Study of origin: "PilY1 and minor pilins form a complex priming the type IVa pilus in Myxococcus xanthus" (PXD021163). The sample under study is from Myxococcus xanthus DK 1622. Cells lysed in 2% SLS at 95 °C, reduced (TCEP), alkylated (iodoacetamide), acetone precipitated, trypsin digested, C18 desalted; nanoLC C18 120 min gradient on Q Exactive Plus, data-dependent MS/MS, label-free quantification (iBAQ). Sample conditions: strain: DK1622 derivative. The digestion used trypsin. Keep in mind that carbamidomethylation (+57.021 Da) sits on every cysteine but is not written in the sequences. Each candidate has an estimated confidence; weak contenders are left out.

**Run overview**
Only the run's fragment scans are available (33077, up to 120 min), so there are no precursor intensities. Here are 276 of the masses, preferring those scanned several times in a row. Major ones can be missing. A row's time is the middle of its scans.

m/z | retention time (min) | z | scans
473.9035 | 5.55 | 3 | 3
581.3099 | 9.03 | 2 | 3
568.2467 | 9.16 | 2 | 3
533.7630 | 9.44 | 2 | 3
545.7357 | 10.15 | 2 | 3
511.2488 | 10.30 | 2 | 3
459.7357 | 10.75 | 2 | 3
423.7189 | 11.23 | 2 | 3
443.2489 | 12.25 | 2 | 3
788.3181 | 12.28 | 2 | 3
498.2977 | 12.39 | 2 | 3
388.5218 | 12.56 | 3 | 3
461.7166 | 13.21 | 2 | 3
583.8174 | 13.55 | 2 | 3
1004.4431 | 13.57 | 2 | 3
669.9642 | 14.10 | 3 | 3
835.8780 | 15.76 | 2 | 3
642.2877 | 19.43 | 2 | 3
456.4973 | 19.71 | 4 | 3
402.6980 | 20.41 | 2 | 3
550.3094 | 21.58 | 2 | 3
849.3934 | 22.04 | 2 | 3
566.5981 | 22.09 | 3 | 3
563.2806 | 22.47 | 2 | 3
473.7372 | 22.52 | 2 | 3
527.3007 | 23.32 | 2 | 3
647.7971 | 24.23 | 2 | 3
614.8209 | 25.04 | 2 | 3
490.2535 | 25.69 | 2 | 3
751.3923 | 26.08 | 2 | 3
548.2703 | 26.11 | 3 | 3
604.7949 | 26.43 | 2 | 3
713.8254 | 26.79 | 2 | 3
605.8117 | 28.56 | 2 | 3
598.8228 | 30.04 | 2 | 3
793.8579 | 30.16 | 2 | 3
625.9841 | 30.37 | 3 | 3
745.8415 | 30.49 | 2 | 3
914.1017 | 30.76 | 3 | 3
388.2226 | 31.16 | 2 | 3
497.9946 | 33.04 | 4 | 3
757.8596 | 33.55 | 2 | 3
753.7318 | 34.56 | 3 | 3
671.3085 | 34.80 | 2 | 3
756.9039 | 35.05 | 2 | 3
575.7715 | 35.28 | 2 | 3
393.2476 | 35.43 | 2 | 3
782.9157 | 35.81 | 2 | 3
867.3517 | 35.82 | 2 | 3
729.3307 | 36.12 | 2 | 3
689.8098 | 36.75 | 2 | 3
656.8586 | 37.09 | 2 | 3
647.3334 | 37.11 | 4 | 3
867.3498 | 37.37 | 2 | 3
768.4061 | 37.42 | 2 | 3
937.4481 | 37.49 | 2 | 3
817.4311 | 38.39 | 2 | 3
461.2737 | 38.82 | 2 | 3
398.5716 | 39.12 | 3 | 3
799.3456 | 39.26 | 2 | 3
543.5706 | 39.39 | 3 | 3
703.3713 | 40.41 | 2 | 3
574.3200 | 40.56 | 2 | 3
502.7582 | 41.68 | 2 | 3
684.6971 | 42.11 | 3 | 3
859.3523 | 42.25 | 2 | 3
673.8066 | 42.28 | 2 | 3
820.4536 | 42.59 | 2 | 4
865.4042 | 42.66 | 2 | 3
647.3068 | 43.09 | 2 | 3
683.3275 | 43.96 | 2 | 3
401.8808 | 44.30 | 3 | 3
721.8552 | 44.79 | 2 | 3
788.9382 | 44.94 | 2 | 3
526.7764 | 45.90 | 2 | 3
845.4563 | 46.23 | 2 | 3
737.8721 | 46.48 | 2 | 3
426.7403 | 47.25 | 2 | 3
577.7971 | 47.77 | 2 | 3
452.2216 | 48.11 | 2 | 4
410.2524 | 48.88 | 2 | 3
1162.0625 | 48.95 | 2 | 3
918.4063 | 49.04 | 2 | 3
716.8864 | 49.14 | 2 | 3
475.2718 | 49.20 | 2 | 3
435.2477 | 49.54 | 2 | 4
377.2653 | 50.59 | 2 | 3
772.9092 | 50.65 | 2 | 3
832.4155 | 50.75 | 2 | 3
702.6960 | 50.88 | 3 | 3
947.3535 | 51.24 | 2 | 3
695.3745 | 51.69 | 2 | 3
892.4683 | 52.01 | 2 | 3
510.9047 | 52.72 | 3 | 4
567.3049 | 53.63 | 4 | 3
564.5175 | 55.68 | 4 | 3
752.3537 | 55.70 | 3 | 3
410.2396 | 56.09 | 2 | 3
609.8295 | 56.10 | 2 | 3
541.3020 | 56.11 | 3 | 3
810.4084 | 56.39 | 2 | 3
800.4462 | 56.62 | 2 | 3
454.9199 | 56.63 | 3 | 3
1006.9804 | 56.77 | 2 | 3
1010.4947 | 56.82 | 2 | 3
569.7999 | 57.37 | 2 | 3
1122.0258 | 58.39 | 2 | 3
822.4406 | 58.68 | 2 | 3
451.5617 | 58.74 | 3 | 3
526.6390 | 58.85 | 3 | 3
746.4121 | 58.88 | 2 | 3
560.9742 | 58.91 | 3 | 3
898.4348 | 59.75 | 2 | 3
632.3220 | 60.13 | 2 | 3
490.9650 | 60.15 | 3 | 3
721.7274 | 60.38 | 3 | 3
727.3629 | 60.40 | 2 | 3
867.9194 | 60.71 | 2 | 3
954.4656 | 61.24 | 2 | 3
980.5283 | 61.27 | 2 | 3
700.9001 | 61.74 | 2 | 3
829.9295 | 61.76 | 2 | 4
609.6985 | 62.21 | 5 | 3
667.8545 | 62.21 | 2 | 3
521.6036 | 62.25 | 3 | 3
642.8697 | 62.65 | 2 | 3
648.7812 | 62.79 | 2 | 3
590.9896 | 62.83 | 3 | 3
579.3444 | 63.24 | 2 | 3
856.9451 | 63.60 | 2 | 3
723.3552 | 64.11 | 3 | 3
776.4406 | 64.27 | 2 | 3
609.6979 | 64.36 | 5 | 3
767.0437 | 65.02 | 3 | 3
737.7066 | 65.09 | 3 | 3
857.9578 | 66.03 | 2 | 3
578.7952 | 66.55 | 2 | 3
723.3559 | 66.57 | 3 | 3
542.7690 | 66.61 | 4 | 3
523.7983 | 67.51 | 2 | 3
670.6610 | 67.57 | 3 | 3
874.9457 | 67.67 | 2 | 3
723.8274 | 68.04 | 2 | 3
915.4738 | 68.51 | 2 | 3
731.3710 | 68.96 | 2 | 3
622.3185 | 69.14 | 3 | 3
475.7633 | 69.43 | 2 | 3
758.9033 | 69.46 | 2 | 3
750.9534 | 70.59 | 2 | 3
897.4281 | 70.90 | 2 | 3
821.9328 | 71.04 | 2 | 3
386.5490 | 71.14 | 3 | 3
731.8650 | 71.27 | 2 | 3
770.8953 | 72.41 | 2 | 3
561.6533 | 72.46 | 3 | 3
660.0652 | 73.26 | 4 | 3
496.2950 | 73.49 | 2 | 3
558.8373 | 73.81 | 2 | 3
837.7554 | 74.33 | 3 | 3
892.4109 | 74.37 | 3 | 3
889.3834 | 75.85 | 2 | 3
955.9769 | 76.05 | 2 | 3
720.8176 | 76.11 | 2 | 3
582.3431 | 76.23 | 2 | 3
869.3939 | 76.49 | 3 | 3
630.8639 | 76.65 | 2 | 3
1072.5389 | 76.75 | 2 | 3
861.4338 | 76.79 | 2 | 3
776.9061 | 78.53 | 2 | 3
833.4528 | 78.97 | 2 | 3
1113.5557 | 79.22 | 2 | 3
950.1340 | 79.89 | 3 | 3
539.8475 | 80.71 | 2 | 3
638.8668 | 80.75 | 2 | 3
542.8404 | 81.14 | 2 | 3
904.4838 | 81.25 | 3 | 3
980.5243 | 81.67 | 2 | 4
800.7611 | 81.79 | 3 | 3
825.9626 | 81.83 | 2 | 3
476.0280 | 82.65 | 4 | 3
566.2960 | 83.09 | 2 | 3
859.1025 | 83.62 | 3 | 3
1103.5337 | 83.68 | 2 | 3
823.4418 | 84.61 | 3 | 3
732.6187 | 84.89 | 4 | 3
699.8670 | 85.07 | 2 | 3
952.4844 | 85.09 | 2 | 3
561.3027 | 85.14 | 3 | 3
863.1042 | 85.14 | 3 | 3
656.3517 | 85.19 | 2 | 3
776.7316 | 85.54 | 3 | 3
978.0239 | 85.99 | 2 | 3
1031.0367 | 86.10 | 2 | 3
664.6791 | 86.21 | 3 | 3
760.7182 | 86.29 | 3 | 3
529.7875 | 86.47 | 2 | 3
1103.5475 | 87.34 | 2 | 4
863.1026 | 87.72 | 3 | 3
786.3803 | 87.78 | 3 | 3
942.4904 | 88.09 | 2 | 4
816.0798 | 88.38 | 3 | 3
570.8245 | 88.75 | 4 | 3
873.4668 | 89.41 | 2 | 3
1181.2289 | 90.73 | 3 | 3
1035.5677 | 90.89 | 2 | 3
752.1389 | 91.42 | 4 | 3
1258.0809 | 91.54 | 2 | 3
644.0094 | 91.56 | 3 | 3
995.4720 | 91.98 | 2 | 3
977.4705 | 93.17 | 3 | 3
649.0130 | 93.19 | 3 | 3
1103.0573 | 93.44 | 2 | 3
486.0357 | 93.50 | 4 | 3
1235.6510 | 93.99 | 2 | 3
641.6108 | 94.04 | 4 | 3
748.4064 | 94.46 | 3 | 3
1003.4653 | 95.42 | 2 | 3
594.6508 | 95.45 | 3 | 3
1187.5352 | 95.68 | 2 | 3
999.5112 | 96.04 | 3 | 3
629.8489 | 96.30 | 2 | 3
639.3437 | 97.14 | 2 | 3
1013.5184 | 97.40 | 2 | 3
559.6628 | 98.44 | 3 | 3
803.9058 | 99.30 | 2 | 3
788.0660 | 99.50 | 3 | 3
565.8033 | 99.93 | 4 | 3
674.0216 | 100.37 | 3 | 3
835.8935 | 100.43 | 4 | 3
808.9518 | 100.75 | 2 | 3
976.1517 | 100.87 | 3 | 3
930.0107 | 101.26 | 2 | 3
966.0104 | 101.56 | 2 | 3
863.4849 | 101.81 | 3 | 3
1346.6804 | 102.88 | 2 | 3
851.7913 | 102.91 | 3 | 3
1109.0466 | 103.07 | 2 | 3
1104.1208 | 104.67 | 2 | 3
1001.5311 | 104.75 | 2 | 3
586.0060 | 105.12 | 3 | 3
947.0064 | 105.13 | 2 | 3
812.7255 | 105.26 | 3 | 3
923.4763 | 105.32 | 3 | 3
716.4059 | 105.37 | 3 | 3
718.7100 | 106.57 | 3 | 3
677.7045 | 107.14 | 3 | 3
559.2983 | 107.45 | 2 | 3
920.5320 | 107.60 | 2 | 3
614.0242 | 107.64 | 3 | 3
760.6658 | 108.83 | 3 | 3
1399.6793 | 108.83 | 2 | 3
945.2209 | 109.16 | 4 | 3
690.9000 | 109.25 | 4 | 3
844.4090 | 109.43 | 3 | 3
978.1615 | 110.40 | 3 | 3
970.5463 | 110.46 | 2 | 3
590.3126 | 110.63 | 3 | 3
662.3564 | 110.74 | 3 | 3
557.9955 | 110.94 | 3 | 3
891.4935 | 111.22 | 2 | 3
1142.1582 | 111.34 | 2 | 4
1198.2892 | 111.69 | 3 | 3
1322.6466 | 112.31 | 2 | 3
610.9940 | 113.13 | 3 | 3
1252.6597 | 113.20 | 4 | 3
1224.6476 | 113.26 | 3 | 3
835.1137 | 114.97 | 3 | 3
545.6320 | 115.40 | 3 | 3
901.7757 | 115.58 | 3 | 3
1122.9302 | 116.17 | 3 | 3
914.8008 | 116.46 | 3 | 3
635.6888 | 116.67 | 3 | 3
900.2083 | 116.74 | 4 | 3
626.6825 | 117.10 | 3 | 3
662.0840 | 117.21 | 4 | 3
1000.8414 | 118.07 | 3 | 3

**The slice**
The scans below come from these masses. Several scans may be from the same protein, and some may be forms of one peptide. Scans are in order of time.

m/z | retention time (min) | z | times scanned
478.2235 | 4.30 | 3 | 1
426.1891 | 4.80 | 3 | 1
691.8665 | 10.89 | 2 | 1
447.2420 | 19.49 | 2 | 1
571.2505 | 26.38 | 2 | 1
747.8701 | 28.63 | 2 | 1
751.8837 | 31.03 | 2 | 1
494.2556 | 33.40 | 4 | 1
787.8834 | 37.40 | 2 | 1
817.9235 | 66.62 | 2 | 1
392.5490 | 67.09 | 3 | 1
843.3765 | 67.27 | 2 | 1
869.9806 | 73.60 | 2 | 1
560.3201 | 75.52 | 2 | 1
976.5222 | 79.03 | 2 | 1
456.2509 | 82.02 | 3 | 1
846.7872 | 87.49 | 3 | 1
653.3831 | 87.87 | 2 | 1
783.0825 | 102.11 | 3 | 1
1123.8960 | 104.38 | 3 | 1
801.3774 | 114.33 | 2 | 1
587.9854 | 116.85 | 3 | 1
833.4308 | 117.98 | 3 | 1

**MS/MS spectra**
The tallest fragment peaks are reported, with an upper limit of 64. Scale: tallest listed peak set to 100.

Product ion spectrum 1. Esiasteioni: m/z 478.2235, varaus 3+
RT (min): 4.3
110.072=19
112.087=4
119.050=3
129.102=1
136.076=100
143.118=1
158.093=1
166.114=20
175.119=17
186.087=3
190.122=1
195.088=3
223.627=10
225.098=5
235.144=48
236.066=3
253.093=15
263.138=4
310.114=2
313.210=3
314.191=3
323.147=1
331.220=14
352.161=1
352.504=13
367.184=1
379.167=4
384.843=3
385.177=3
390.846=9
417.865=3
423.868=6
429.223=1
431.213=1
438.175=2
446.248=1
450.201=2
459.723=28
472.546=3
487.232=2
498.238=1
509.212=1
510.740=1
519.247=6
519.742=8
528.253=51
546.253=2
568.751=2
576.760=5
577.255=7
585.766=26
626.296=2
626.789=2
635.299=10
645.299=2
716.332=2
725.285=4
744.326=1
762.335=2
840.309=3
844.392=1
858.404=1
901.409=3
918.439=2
Peak identities:
110.07: H immonium
112.09: R-NH3 immonium
136.08: Y immonium
158.09: y1-NH3
166.11: y2(2+)
175.12: y1
186.09: internal-GQ
195.09: internal-HG
223.63: y3(2+)
225.10: internal-DH-CO
235.14: a2
253.09: internal-DH
263.14: b2
310.11: internal-DHG
313.21: y2-H2O
314.19: y2-NH3
323.15: internal-HGQ
331.22: y2
352.16: internal-VDH
352.50: y9(3+)
367.18: y6(2+)
390.85: y10(3+)
423.87: y11(3+)
429.22: y3-NH3
431.21: y7(2+)
438.18: internal-DHGQ
446.25: y3
459.72: y8(2+)
472.55: precursor-NH3(3+)
519.25: y9-H2O(2+)
519.74: y9-NH3(2+)
528.25: y9(2+)
576.76: y10-H2O(2+)
577.26: y10-NH3(2+)
585.77: y10(2+)
626.30: y11-H2O(2+)
626.79: y11-NH3(2+)
635.30: y11(2+)
645.30: y5-NH3
716.33: y6-NH3
844.39: y7-NH3
901.41: y8-NH3
918.44: y8
Sequences that fit:
1. YVDHGQASEDRR: 99%
Source protein: TPR domain protein (MXAN_1948, Q1DAY7)

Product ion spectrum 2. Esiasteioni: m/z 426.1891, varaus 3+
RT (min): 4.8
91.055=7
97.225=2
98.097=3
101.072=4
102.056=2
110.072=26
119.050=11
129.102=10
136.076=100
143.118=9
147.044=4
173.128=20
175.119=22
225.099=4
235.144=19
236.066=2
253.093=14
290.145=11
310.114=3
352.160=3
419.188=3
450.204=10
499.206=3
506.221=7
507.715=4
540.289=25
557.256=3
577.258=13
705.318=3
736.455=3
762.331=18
Against scan 1, the neutral mass is about 156.10 Da lighter. The peaks in common include that scan's y1. Shifted by that mass, divided by the ion's charge: scan 1's y3 to 290.15 (y2 here), y8 to 762.33 (y7 here), y9(2+) to 450.20 (y8(2+) here), y10(2+) to 507.72 (y9(2+) here), y11(2+) to 557.26 (y10(2+) here).
Peak identities:
101.07: Q immonium
102.06: E immonium
110.07: H immonium
136.08: Y immonium
175.12: y1
225.10: internal-DH-CO
235.14: a2
253.09: internal-DH
290.15: y2
310.11: internal-DHG
352.16: internal-VDH
419.19: y3
450.20: y8(2+)
499.21: y9-NH3(2+)
506.22: y4
507.72: y9(2+)
557.26: y10(2+)
577.26: y5
705.32: y6
762.33: y7
Sequences that fit:
1. YVDHGQASEDR: 99%
Source protein: TPR domain protein (MXAN_1948, Q1DAY7)

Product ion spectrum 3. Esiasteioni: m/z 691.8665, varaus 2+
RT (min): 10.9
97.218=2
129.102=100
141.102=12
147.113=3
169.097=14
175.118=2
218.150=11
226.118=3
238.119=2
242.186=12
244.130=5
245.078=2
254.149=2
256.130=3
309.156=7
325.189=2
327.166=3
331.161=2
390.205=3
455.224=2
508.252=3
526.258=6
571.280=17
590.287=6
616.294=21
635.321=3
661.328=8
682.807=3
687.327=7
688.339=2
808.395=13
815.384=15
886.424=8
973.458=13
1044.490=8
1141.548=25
Peak identities:
129.10: y1-H2O
141.10: internal-PA-CO
147.11: y1
169.10: internal-PA
218.15: y2
238.12: internal-PAS-H2O
242.19: b2
256.13: internal-PAS
327.17: internal-PASA
455.22: internal-PASAGA
571.28: y13(2+)
616.29: y6
635.32: y14(2+)
687.33: y7
815.38: y9
886.42: y10
973.46: y11
1044.49: y12
1141.55: y13
Sequences that fit:
1. LKPASAGAAPEGDAK: 99%
Source protein: TPR domain protein (MXAN_1948, Q1DAY7)

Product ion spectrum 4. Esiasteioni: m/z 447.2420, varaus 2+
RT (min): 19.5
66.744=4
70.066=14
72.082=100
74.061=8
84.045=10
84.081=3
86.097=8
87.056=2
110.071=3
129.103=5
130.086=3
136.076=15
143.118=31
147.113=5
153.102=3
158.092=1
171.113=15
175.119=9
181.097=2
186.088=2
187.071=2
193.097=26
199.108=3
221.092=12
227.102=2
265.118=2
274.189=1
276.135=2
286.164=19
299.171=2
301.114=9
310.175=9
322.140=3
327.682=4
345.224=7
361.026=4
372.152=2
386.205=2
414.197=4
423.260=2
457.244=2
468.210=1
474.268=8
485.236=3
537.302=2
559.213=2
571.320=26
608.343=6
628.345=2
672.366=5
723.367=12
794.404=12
Peak identities:
72.08: V immonium
84.08: K-NH3 immonium
86.10: L/I immonium
87.06: N immonium
129.10: y1-H2O
130.09: y1-NH3
136.08: Y immonium
143.12: a2
147.11: y1
153.10: b2-H2O
158.09: internal-AN-CO
171.11: b2
186.09: internal-AN
187.07: internal-AD
299.17: internal-ANL
301.11: internal-DAN
310.18: y2
372.15: internal-ADAN
414.20: internal-DANL
423.26: y3
537.30: y4
608.34: y5
723.37: y6
794.40: y7
Sequences that fit:
1. VADANLYK: 99%
Source protein: diguanylate cyclase (MXAN_1525, Q1DC46)
Likely also present: GYTPEAVR (2+), giving y1 175.12, b2 221.09, y2 274.19, b3 322.14, y3 345.22, y4 474.27, y5 571.32, y6 672.37

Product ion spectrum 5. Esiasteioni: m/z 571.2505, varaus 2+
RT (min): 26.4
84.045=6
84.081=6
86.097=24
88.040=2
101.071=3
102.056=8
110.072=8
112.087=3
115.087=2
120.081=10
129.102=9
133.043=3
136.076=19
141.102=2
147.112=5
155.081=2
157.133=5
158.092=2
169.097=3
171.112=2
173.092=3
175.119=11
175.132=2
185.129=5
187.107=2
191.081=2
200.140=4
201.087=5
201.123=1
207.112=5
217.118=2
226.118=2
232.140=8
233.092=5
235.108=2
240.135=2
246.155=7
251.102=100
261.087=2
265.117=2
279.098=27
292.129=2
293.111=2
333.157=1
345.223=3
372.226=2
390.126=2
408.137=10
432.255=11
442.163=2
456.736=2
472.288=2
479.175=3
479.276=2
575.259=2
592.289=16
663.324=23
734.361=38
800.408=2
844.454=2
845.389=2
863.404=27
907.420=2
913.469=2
Peak identities:
84.05: E-H2O immonium
86.10: L/I immonium
88.04: a1
102.06: E immonium
112.09: R-NH3 immonium
133.04: C(cam) immonium
136.08: Y immonium
158.09: y1-NH3
171.11: internal-LG
173.09: internal-EA-CO
175.12: y1
201.09: internal-EA
201.12: internal-SL
232.14: y2
251.10: a2
261.09: b2-H2O
265.12: internal-YE-CO
279.10: b2
293.11: internal-YE
345.22: y3
390.13: b3-H2O
408.14: b3
432.26: y4
479.18: b4
575.26: y5-NH3
592.29: y5
663.32: y6
734.36: y7
845.39: y8-H2O
863.40: y8
Sequences that fit:
1. DYEAACSLGR: 99%
Source protein: TPR domain protein (MXAN_1948, Q1DAY7)

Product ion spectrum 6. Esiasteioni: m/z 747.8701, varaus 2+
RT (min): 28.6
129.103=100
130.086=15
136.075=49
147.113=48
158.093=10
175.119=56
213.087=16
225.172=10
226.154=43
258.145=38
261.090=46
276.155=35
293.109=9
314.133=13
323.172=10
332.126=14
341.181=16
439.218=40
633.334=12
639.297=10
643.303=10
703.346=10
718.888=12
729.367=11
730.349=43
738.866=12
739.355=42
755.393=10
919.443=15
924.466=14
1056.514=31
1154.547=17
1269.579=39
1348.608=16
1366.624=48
Peak identities:
129.10: y1-H2O
130.09: y1-NH3
136.08: Y immonium
147.11: y1
213.09: internal-PD
226.15: b2
258.15: y2-H2O
276.16: y2
314.13: internal-PDT
323.17: b3-H2O
341.18: b3
439.22: y3
639.30: y5
738.87: precursor-H2O(2+)
739.36: precursor-NH3(2+)
755.39: b7
924.47: y8
1056.51: b10
1154.55: y10
1269.58: y11
1366.62: y12
Sequences that fit:
1. KPDTEALTAEYEK: 99%
Source protein: TPR domain protein (MXAN_1948, Q1DAY7)

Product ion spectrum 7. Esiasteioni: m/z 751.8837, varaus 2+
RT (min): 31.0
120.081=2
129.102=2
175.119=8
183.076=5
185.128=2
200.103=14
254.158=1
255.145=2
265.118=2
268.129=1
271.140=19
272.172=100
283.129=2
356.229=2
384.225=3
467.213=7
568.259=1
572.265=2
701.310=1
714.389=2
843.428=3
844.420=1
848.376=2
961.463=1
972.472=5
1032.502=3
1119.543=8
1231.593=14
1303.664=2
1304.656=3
Peak identities:
120.08: F immonium
175.12: y1
183.08: b2-NH3
185.13: internal-AL
200.10: b2
255.15: y2-NH3
271.14: b3
272.17: y2
356.23: a4
384.23: b4
714.39: y6
843.43: y7
972.47: y8
1119.54: y9
1231.59: b11
1303.66: y11
1304.66: y11 isotope
Sequences that fit:
1. AQALFEEAQKDPR: 99%
Source protein: TPR domain protein (MXAN_1948, Q1DAY7)

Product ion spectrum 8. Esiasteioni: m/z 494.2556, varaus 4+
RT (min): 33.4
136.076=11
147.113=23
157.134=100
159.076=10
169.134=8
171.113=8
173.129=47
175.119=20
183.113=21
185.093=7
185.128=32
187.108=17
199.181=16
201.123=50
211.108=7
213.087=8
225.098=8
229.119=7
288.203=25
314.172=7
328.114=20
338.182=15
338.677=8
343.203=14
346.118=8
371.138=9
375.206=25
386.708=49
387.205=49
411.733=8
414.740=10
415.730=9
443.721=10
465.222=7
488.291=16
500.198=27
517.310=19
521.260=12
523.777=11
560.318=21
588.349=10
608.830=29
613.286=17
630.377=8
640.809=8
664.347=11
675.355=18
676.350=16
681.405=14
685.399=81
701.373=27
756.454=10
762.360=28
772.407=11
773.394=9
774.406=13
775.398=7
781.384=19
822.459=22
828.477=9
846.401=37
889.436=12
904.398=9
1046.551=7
Peak identities:
157.13: a2
175.12: y1
185.13: b2
314.17: b3
338.18: internal-ISH
343.20: y7(2+)
346.12: internal-CGQ
411.73: y8(2+)
517.31: y5
521.26: y15(3+)
523.78: y10(2+)
588.35: y6
608.83: y12(2+)
664.35: y13-NH3(2+)
685.40: y7
701.37: y14(2+)
781.38: y15(2+)
822.46: y8
1046.55: y10
Sequences that fit:
1. AIEVCGQGISHHPASVVGR: 99%
Source protein: TPR domain protein (MXAN_1948, Q1DAY7)

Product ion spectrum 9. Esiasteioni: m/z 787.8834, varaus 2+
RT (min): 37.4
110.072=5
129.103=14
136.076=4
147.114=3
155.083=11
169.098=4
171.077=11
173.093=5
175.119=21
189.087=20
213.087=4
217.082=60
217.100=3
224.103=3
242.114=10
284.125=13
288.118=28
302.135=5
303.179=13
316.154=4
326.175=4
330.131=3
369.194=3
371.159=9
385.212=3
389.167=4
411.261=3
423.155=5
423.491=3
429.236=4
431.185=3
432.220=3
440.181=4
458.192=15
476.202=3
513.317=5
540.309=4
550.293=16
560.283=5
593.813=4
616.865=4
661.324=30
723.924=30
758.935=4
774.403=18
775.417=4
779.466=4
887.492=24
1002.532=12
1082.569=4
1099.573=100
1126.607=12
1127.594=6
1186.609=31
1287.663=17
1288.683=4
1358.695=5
Peak identities:
155.08: internal-AT-H2O
173.09: internal-AT
175.12: y1
189.09: a2
213.09: internal-PD
217.08: b2
284.13: internal-EAT-H2O
288.12: b3
302.14: internal-EAT
303.18: y2
371.16: b4-H2O
389.17: b4
432.22: y3
458.19: b5-H2O
476.20: b5
550.29: y9(2+)
560.28: y4
593.81: y10(2+)
661.32: y5
774.40: y6
887.49: y7
1002.53: y8
1082.57: y9-NH3
1099.57: y9
1186.61: y10
1287.66: y11
1358.70: y12
Sequences that fit:
1. SEATSPDLLTQEQR: 99%
Source protein: Outer membrane efflux protein (MXAN_7436, Q1CVN2)

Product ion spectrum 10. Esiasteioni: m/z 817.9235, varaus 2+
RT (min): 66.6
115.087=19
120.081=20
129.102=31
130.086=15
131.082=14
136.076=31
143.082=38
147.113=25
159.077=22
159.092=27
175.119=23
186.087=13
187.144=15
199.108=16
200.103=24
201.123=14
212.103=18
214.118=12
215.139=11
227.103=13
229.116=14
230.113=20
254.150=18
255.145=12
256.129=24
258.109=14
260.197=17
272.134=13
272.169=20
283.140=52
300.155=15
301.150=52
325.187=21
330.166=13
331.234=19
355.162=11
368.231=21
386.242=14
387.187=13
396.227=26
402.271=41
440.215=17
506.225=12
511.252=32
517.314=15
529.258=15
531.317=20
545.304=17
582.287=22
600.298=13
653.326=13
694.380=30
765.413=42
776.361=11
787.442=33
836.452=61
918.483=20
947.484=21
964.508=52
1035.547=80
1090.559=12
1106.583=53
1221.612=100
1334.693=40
Peak identities:
115.09: a2
129.10: y1-H2O
130.09: y1-NH3
131.08: internal-GT-CO
136.08: Y immonium
143.08: b2
147.11: y1
159.08: internal-GT
187.14: internal-TL-CO
200.10: b3
201.12: internal-LD-CO
212.10: internal-AGT-H2O
215.14: internal-TL
229.12: internal-LD
230.11: internal-AGT
258.11: internal-DAA
260.20: y2
283.14: b4-H2O
300.16: internal-LDA
301.15: b4
330.17: internal-TLD
331.23: y3
387.19: internal-GTLD
396.23: b5-H2O
402.27: y4
511.25: b6-H2O
529.26: b6
531.32: y5
582.29: b7-H2O
600.30: b7
653.33: b8-H2O
694.38: y6
765.41: y7
836.45: y8
947.48: y9-NH3
964.51: y9
1035.55: y10
1106.58: y11
1221.61: y12
1334.69: y13
Sequences that fit:
1. AAGTLDAAQAAYEAALK: 99%
Source protein: TPR domain protein (MXAN_1948, Q1DAY7)

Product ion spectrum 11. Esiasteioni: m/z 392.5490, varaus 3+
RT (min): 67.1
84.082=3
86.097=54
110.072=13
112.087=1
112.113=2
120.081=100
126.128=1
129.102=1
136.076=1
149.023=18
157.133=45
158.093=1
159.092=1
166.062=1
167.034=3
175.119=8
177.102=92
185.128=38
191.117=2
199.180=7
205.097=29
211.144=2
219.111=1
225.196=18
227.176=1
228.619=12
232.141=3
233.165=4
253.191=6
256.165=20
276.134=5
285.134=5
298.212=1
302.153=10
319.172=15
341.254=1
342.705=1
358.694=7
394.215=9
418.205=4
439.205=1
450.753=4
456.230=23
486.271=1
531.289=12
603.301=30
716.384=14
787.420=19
Peak identities:
86.10: L/I immonium
110.07: H immonium
112.09: R-NH3 immonium
120.08: F immonium
157.13: internal-AL-CO
158.09: y1-NH3
175.12: y1
177.10: a2
185.13: internal-AL
191.12: internal-FA-CO
205.10: b2
219.11: internal-FA
228.62: y4(2+)
232.14: y2
256.17: internal-ALA
276.13: b3
285.13: internal-FH
298.21: internal-LAL
302.15: y5(2+)
319.17: y3
358.69: y6(2+)
394.22: y7(2+)
439.21: y4-NH3
450.75: y8(2+)
456.23: y4
486.27: y9(2+)
603.30: y5
716.38: y6
787.42: y7
Sequences that fit:
1. GFALALFHSGR: 99%
Source protein: TPR domain protein (MXAN_1948, Q1DAY7)

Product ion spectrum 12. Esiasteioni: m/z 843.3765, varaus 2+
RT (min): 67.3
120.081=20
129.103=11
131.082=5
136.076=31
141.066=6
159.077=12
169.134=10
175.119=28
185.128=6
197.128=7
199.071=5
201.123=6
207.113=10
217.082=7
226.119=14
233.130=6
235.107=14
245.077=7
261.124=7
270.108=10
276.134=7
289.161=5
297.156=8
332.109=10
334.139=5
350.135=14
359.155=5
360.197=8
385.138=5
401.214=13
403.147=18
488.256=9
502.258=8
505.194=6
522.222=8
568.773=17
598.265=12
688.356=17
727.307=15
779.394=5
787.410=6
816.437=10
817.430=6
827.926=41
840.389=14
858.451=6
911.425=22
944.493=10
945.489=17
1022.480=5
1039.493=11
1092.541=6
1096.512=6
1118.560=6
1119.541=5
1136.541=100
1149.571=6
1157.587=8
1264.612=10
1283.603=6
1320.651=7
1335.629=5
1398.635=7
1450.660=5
Peak identities:
120.08: F immonium
131.08: a2
136.08: Y immonium
141.07: b2-H2O
159.08: b2
175.12: y1
185.13: internal-AI
199.07: internal-SE-H2O
217.08: internal-SE
226.12: internal-PQ
245.08: internal-ED
270.11: b3-H2O
297.16: internal-PQA
332.11: internal-SED
385.14: b4-H2O
403.15: b4
568.77: y9(2+)
598.27: y4
727.31: y5
840.39: y6
911.43: y7
1039.49: y8
1136.54: y9
1283.60: y10
1398.64: y11
Sequences that fit:
1. ASEDFPQAIEMYER: 99%
Source protein: TPR domain protein (MXAN_1948, Q1DAY7)

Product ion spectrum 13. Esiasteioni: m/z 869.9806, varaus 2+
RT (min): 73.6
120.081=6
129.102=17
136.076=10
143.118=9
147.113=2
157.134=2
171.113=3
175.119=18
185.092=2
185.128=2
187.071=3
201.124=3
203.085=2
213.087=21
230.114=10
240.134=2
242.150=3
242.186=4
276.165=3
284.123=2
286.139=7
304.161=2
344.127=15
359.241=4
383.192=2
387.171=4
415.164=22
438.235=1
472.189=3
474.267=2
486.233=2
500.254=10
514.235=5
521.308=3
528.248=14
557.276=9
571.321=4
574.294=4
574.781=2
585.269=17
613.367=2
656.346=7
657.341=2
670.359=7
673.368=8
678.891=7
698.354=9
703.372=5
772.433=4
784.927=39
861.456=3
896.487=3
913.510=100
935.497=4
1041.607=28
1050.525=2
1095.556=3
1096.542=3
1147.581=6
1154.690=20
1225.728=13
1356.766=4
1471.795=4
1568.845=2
Peak identities:
143.12: a2
157.13: internal-AL-CO
171.11: b2
175.12: y1
185.09: internal-PD-CO
185.13: internal-AL
203.09: internal-MA
213.09: internal-PD
230.11: internal-TQ
242.19: internal-LK
304.16: y2
344.13: internal-PDM
383.19: b4
415.16: internal-PDMA
474.27: y4
514.24: b5
521.31: y9(2+)
528.25: internal-PDMAL
557.28: a6
585.27: b6
613.37: y11(2+)
656.35: internal-PDMALK
670.36: a7
678.89: y12(2+)
698.35: b7
703.37: y6
784.93: y14(2+)
896.49: y8-NH3
913.51: y8
1041.61: y9
1154.69: y10
1225.73: y11
1356.77: y12
1471.80: y13
1568.85: y14
Sequences that fit:
1. GLPDMALKPLTQAVER: 99%
Source protein: TPR domain protein (MXAN_1948, Q1DAY7)

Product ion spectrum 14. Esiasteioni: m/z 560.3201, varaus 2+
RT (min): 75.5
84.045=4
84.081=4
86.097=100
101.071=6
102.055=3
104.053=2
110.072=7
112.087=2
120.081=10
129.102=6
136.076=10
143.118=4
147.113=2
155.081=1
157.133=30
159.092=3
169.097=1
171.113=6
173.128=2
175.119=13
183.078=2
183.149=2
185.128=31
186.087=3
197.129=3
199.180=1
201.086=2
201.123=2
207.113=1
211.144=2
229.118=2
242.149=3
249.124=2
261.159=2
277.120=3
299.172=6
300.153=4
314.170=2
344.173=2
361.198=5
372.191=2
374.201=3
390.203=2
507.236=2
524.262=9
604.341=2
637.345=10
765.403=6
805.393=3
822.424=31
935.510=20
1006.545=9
Peak identities:
84.05: Q-NH3 immonium
86.10: L/I immonium
101.07: Q immonium
112.09: R-NH3 immonium
136.08: Y immonium
143.12: internal-LG-CO
157.13: a2
159.09: W immonium
171.11: internal-LG
175.12: y1
185.13: b2
186.09: internal-GQ
242.15: internal-QL
299.17: internal-LGQ
344.17: y2-NH3
361.20: y2
507.24: y3-NH3
524.26: y3
637.35: y4
765.40: y5
805.39: y6-NH3
822.42: y6
935.51: y7
1006.55: y8
Sequences that fit:
1. LALGQLYWR: 99%
Source protein: TPR domain protein (MXAN_1948, Q1DAY7)

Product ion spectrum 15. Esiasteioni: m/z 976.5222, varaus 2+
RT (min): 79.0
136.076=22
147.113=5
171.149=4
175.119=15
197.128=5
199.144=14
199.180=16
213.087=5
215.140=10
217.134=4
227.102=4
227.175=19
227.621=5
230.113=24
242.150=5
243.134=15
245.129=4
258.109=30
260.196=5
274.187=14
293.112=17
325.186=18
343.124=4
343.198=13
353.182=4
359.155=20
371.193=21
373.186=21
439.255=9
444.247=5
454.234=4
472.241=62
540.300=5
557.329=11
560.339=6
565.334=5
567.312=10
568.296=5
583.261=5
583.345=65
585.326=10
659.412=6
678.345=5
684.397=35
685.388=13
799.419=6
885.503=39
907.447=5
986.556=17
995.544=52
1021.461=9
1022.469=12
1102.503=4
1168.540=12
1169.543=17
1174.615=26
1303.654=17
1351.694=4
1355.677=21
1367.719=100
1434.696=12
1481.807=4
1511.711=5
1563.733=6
Peak identities:
147.11: y1
197.13: b2-H2O
215.14: b2
217.13: internal-PF-CO
227.10: internal-PE
230.11: internal-TQ
243.13: internal-EL
245.13: internal-PF
258.11: internal-QE
260.20: y2
325.19: b3-H2O
343.20: b3
353.18: internal-QEL-H2O
359.16: internal-TQE
371.19: internal-QEL
373.19: internal-PFQ
444.25: a4
454.23: b4-H2O
472.24: b4
557.33: a5
565.33: y5-H2O
567.31: b5-H2O
568.30: b5-NH3
583.35: y5
585.33: b5
684.40: y6
799.42: y7
995.54: y9
1351.69: b12-H2O
1367.72: y12
Sequences that fit:
1. LTQELPFQPVDTPPELK: 99%
Source protein: Membrane protein (MXAN_2275, Q1DA27)
Likely also present: ILYEMEGMTPEVATGALK (2+), giving b2 227.18, y6 560.34, y7 659.41, y9 885.50, y10 986.56, y12 1174.62, y13 1303.65, y14 1434.70, y15 1563.73

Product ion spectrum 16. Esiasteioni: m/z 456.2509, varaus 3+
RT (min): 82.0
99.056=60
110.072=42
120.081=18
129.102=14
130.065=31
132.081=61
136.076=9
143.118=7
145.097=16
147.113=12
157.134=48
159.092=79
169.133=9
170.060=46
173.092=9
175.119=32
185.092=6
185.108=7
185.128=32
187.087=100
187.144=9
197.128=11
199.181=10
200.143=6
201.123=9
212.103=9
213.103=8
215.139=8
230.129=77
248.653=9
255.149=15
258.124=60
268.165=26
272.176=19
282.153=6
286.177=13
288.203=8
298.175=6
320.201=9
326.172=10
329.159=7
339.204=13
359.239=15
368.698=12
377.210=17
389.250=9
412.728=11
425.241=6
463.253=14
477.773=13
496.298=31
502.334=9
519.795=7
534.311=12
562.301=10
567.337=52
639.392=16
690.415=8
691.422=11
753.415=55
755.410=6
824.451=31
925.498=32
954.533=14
Peak identities:
110.07: H immonium
145.10: internal-TA-CO
157.13: internal-AL-CO
159.09: W immonium
173.09: internal-TA
175.12: y1
185.13: internal-AL
187.14: internal-LT-CO
197.13: internal-LT-H2O
215.14: internal-LT
230.13: a2
248.65: y4(2+)
258.12: b2
268.17: internal-ALT-H2O
286.18: internal-ALT
288.20: y2
329.16: b3
359.24: y3
368.70: y6-NH3(2+)
377.21: y6(2+)
412.73: y7(2+)
463.25: y8(2+)
496.30: y4
519.80: y9(2+)
567.34: y5
753.42: y6
824.45: y7
925.50: y8
Sequences that fit:
1. AWALTAWAHALR: 99%
Source protein: TPR domain protein (MXAN_1948, Q1DAY7)

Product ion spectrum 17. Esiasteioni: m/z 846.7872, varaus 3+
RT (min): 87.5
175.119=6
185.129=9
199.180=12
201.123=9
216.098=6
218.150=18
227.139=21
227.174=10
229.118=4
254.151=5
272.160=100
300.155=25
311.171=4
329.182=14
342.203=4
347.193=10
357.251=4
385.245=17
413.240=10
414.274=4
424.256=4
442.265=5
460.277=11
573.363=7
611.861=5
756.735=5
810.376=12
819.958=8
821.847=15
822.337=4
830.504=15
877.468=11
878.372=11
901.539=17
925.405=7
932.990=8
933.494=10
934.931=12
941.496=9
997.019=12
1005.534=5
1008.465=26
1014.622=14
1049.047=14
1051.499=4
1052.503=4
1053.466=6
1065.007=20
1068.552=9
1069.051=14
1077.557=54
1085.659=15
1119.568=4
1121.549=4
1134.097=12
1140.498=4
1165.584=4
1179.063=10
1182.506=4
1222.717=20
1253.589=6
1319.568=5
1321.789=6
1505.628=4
Peak identities:
185.13: internal-AL
199.18: internal-LL-CO
201.12: y2-NH3
216.10: internal-SQ
218.15: y2
227.17: internal-LL
229.12: internal-EV
254.15: b3-H2O
272.16: b3
329.18: y3-H2O
347.19: y3
357.25: a4
385.25: b4
414.27: a5
424.26: b5-H2O
442.27: b5
460.28: y4
573.36: y5
611.86: y12(2+)
819.96: y16(2+)
830.50: y8
877.47: y17(2+)
901.54: y9
932.99: y18-NH3(2+)
933.49: y18-NH3(2+) isotope
941.50: y18(2+)
997.02: y19-NH3(2+)
1005.53: y19(2+)
1014.62: y10
1049.05: y20(2+)
1068.55: y21-H2O(2+)
1069.05: y21-NH3(2+)
1077.56: y21(2+)
1085.66: y11
1134.10: y22(2+)
1222.72: y12
1321.79: y13
Sequences that fit:
1. SALLGSQQDSTEVHALAGSLLLEAK: 99%
Source protein: TPR domain protein (MXAN_1948, Q1DAY7)

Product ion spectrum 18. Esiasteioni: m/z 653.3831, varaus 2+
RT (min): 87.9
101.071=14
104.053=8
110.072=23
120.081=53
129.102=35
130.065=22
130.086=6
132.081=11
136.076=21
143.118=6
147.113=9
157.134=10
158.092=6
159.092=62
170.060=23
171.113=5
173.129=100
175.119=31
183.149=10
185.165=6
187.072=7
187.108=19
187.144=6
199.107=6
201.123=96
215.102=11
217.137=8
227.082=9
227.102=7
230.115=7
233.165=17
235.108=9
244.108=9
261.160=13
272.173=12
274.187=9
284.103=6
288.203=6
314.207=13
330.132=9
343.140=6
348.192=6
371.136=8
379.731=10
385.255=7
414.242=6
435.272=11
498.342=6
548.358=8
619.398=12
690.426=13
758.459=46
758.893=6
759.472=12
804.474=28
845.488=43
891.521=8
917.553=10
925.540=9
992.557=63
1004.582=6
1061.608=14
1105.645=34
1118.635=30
Peak identities:
120.08: F immonium
136.08: Y immonium
158.09: y1-NH3
173.13: a2
175.12: y1
201.12: b2
233.17: internal-IF-CO
235.11: internal-FS
261.16: internal-IF
272.17: y2
314.21: b3
348.19: internal-IFS
379.73: y6(2+)
385.26: y3
414.24: y7-H2O(2+)
498.34: y4
758.46: y6
845.49: y7
992.56: y8
1105.65: y9
Sequences that fit:
1. TVIFSPYLLPR: 99%
Source protein: Alcohol dehydrogenase, iron-containing (MXAN_5629, Q1D0Q5)

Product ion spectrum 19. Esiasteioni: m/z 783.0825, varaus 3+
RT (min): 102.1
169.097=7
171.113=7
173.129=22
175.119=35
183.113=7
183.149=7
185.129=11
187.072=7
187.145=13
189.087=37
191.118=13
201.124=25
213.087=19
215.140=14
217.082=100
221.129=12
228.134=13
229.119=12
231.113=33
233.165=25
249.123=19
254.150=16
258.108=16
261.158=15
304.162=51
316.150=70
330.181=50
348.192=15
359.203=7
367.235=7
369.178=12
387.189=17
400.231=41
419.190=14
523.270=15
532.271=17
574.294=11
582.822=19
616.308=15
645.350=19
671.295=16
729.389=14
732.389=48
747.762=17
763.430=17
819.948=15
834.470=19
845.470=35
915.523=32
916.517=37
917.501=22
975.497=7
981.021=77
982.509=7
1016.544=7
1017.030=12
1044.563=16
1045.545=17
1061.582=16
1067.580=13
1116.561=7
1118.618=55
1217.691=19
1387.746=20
Peak identities:
169.10: internal-AP
171.11: internal-VA
173.13: internal-LS-CO
175.12: y1
183.11: internal-LS-H2O
185.13: internal-AL
187.15: internal-IT-CO
189.09: a2
201.12: internal-LS
215.14: internal-IT
217.08: b2
229.12: internal-EV
258.11: internal-EQ
304.16: y2
316.15: b3
369.18: b4-H2O
387.19: b4
419.19: y3
532.27: y4
645.35: y5
732.39: y6
845.47: y7
916.52: y8
981.02: y17(2+)
1016.54: y18(2+)
1044.56: y9
1387.75: y12
Sequences that fit:
1. SEVAPPEHITLEQALSLLDER: 90%
Source protein: Outer membrane efflux protein (MXAN_7436, Q1CVN2)

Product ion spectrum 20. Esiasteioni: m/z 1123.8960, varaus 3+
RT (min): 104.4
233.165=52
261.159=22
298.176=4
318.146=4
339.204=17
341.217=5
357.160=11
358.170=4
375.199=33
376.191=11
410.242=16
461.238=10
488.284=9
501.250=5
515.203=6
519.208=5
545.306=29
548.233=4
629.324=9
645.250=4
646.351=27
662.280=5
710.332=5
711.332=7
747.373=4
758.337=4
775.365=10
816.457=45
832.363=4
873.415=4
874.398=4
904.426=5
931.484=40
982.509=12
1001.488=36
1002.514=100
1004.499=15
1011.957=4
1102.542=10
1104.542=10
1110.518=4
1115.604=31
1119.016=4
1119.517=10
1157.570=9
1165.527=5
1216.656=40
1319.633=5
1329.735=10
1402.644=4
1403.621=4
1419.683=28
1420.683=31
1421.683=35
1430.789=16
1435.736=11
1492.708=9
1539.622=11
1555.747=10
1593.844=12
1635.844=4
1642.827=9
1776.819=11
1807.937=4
Peak identities:
233.17: a2
261.16: b2
358.17: b3-H2O
375.20: y3
376.19: b3
488.28: y4
545.31: y5
548.23: b5
629.32: y6-NH3
645.25: b6-NH3
646.35: y6
662.28: b6
747.37: a7
758.34: b7-NH3
775.37: b7
816.46: y8
832.36: b14(2+)
931.48: y9
1002.51: y10
1011.96: b17-H2O(2+)
1115.60: y11
1119.02: b19-H2O(2+)
1119.52: b19-NH3(2+)
1216.66: y12
1329.74: y13
1430.79: y14
1593.84: y15
1776.82: b15
Sequences that fit:
1. FLDGDNIETQYHETIYTLTIADGLTGINNK: 90%
Source protein: diguanylate cyclase (MXAN_1525, Q1DC46)

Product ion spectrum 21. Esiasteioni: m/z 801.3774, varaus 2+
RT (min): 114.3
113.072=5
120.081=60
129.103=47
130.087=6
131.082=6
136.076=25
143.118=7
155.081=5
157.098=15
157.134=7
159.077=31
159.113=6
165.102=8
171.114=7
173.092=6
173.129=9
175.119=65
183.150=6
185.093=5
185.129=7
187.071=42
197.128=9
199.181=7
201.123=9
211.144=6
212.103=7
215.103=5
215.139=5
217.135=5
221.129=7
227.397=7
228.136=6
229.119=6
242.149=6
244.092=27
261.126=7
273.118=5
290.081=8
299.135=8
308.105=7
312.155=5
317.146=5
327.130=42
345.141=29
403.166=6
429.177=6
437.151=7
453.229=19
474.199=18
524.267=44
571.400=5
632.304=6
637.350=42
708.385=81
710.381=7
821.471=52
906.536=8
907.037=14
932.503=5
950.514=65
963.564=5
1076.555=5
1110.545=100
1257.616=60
Peak identities:
120.08: F immonium
157.13: internal-IA-CO
159.08: a2
175.12: y1
185.13: internal-IA
187.07: b2
244.09: b3
290.08: internal-CE
308.11: internal-FC
317.15: a4
327.13: b4-H2O
345.14: b4
403.17: internal-CEI
437.15: internal-FCE
453.23: y3
474.20: b5-H2O
524.27: y4
637.35: y5
708.39: y6
821.47: y7
932.50: y8-H2O
950.51: y8
1110.55: y9
1257.62: y10
Sequences that fit:
1. DAGTFCEIALAFMR: 99%
Source protein: TPR domain protein (MXAN_1948, Q1DAY7)

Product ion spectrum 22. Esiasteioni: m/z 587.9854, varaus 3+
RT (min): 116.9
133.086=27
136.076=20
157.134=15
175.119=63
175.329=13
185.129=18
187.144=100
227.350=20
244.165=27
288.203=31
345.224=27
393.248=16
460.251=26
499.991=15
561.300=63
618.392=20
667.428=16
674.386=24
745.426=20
Peak identities:
136.08: Y immonium
157.13: a2
175.12: y1
185.13: b2
345.22: y3
460.25: y4
561.30: y5
674.39: y6
745.43: y7
Sequences that fit:
1. LALYQDLEAALTDVAR: 90%
Source protein: TPR domain protein (MXAN_1948, Q1DAY7)

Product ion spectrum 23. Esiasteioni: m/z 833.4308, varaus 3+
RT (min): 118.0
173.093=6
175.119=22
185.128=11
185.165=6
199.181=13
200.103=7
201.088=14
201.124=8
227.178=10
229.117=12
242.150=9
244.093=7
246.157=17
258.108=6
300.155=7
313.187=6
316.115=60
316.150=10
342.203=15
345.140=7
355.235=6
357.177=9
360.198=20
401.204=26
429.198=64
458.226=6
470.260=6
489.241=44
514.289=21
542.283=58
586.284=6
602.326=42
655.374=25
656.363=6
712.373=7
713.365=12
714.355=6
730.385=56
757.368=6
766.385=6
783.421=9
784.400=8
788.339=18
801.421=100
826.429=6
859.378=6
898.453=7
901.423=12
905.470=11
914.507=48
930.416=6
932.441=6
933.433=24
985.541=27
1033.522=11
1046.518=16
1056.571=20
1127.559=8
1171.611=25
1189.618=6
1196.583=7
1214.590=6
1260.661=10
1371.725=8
Peak identities:
173.09: a2
175.12: y1
185.13: internal-AL
199.18: internal-LI-CO
200.10: internal-AQ
201.09: b2
201.12: internal-SL
227.18: internal-LI
229.12: internal-DL
242.15: internal-IQ
244.09: internal-QD
246.16: y2
258.11: internal-DAA
300.16: internal-LDA
313.19: internal-LAQ
316.12: b3
316.15: internal-SLD
342.20: internal-DLI
345.14: internal-QDT
355.24: internal-IIQ
357.18: internal-IQD
360.20: y3
401.20: a4
429.20: b4
458.23: internal-IQDT
470.26: internal-IIQD
489.24: y4
514.29: a5
542.28: b5
602.33: y5
712.37: y6-H2O
713.37: y6-NH3
730.39: y6
783.42: b7
784.40: y7-NH3
801.42: y7
898.45: b8
914.51: y8
985.54: y9
1056.57: y10
1127.56: b11
1171.61: y11
1196.58: b12-H2O
1214.59: b12
1371.73: y13
Sequences that fit:
1. AEDLIIQDTGASLDAALAQLENAR: 99%
Source protein: TPR domain protein (MXAN_1948, Q1DAY7)
Likely also present: VLDGAILVLCSVAGVQSQSITVDR (3+), giving y8 905.47, y9 1033.52, y11 1189.62, y12 1260.66

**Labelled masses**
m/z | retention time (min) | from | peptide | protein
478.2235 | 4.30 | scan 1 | YVDHGQASEDRR | TPR domain protein (Q1DAY7)
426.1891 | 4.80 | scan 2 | YVDHGQASEDR | TPR domain protein (Q1DAY7)
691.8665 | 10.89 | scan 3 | LKPASAGAAPEGDAK | TPR domain protein (Q1DAY7)
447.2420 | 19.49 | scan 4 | VADANLYK | diguanylate cyclase (Q1DC46)
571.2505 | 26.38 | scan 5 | DYEAACSLGR | TPR domain protein (Q1DAY7)
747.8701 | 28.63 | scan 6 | KPDTEALTAEYEK | TPR domain protein (Q1DAY7)
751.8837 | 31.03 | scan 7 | AQALFEEAQKDPR | TPR domain protein (Q1DAY7)
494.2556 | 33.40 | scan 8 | AIEVCGQGISHHPASVVGR | TPR domain protein (Q1DAY7)
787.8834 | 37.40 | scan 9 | SEATSPDLLTQEQR | Outer membrane efflux protein (Q1CVN2)
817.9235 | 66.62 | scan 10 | AAGTLDAAQAAYEAALK | TPR domain protein (Q1DAY7)
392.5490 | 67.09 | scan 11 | GFALALFHSGR | TPR domain protein (Q1DAY7)
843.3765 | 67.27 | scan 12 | ASEDFPQAIEMYER | TPR domain protein (Q1DAY7)
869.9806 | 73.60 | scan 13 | GLPDMALKPLTQAVER | TPR domain protein (Q1DAY7)
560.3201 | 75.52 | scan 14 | LALGQLYWR | TPR domain protein (Q1DAY7)
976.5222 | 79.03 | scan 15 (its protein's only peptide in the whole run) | LTQELPFQPVDTPPELK | Membrane protein (Q1DA27) (rests on one peptide)
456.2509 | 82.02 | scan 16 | AWALTAWAHALR | TPR domain protein (Q1DAY7)
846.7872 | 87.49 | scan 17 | SALLGSQQDSTEVHALAGSLLLEAK | TPR domain protein (Q1DAY7)
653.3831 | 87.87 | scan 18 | TVIFSPYLLPR | Alcohol dehydrogenase, iron-containing (Q1D0Q5)
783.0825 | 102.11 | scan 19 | SEVAPPEHITLEQALSLLDER | Outer membrane efflux protein (Q1CVN2)
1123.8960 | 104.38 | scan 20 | FLDGDNIETQYHETIYTLTIADGLTGINNK | diguanylate cyclase (Q1DC46)
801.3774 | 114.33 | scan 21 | DAGTFCEIALAFMR | TPR domain protein (Q1DAY7)
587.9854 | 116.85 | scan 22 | LALYQDLEAALTDVAR | TPR domain protein (Q1DAY7)
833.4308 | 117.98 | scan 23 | AEDLIIQDTGASLDAALAQLENAR | TPR domain protein (Q1DAY7)

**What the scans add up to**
- Scans 1, 2, 3, 5, 6, 7, 8, 10, 11, 12, 13, 14, 16, 17, 21, 22 and 23: 17 peptides of TPR domain protein (MXAN_1948, Q1DAY7). These scans cover residues 224-242, 377-391, 621-633, 692-715, 724-747, 784-808, 840-853, 873-888, 946-962, 1070-1078, 1085-1107, 1113-1128, 1172-1182 and 1234-1247 of its 1426 residues.
- Scans 4 and 20: 2 peptides of diguanylate cyclase (MXAN_1525, Q1DC46). These scans cover residues 176-205 and 336-343 of its 354 residues.
- Scans 9 and 19: 2 peptides of Outer membrane efflux protein (MXAN_7436, Q1CVN2). These scans cover residues 38-51 and 53-73 of its 446 residues.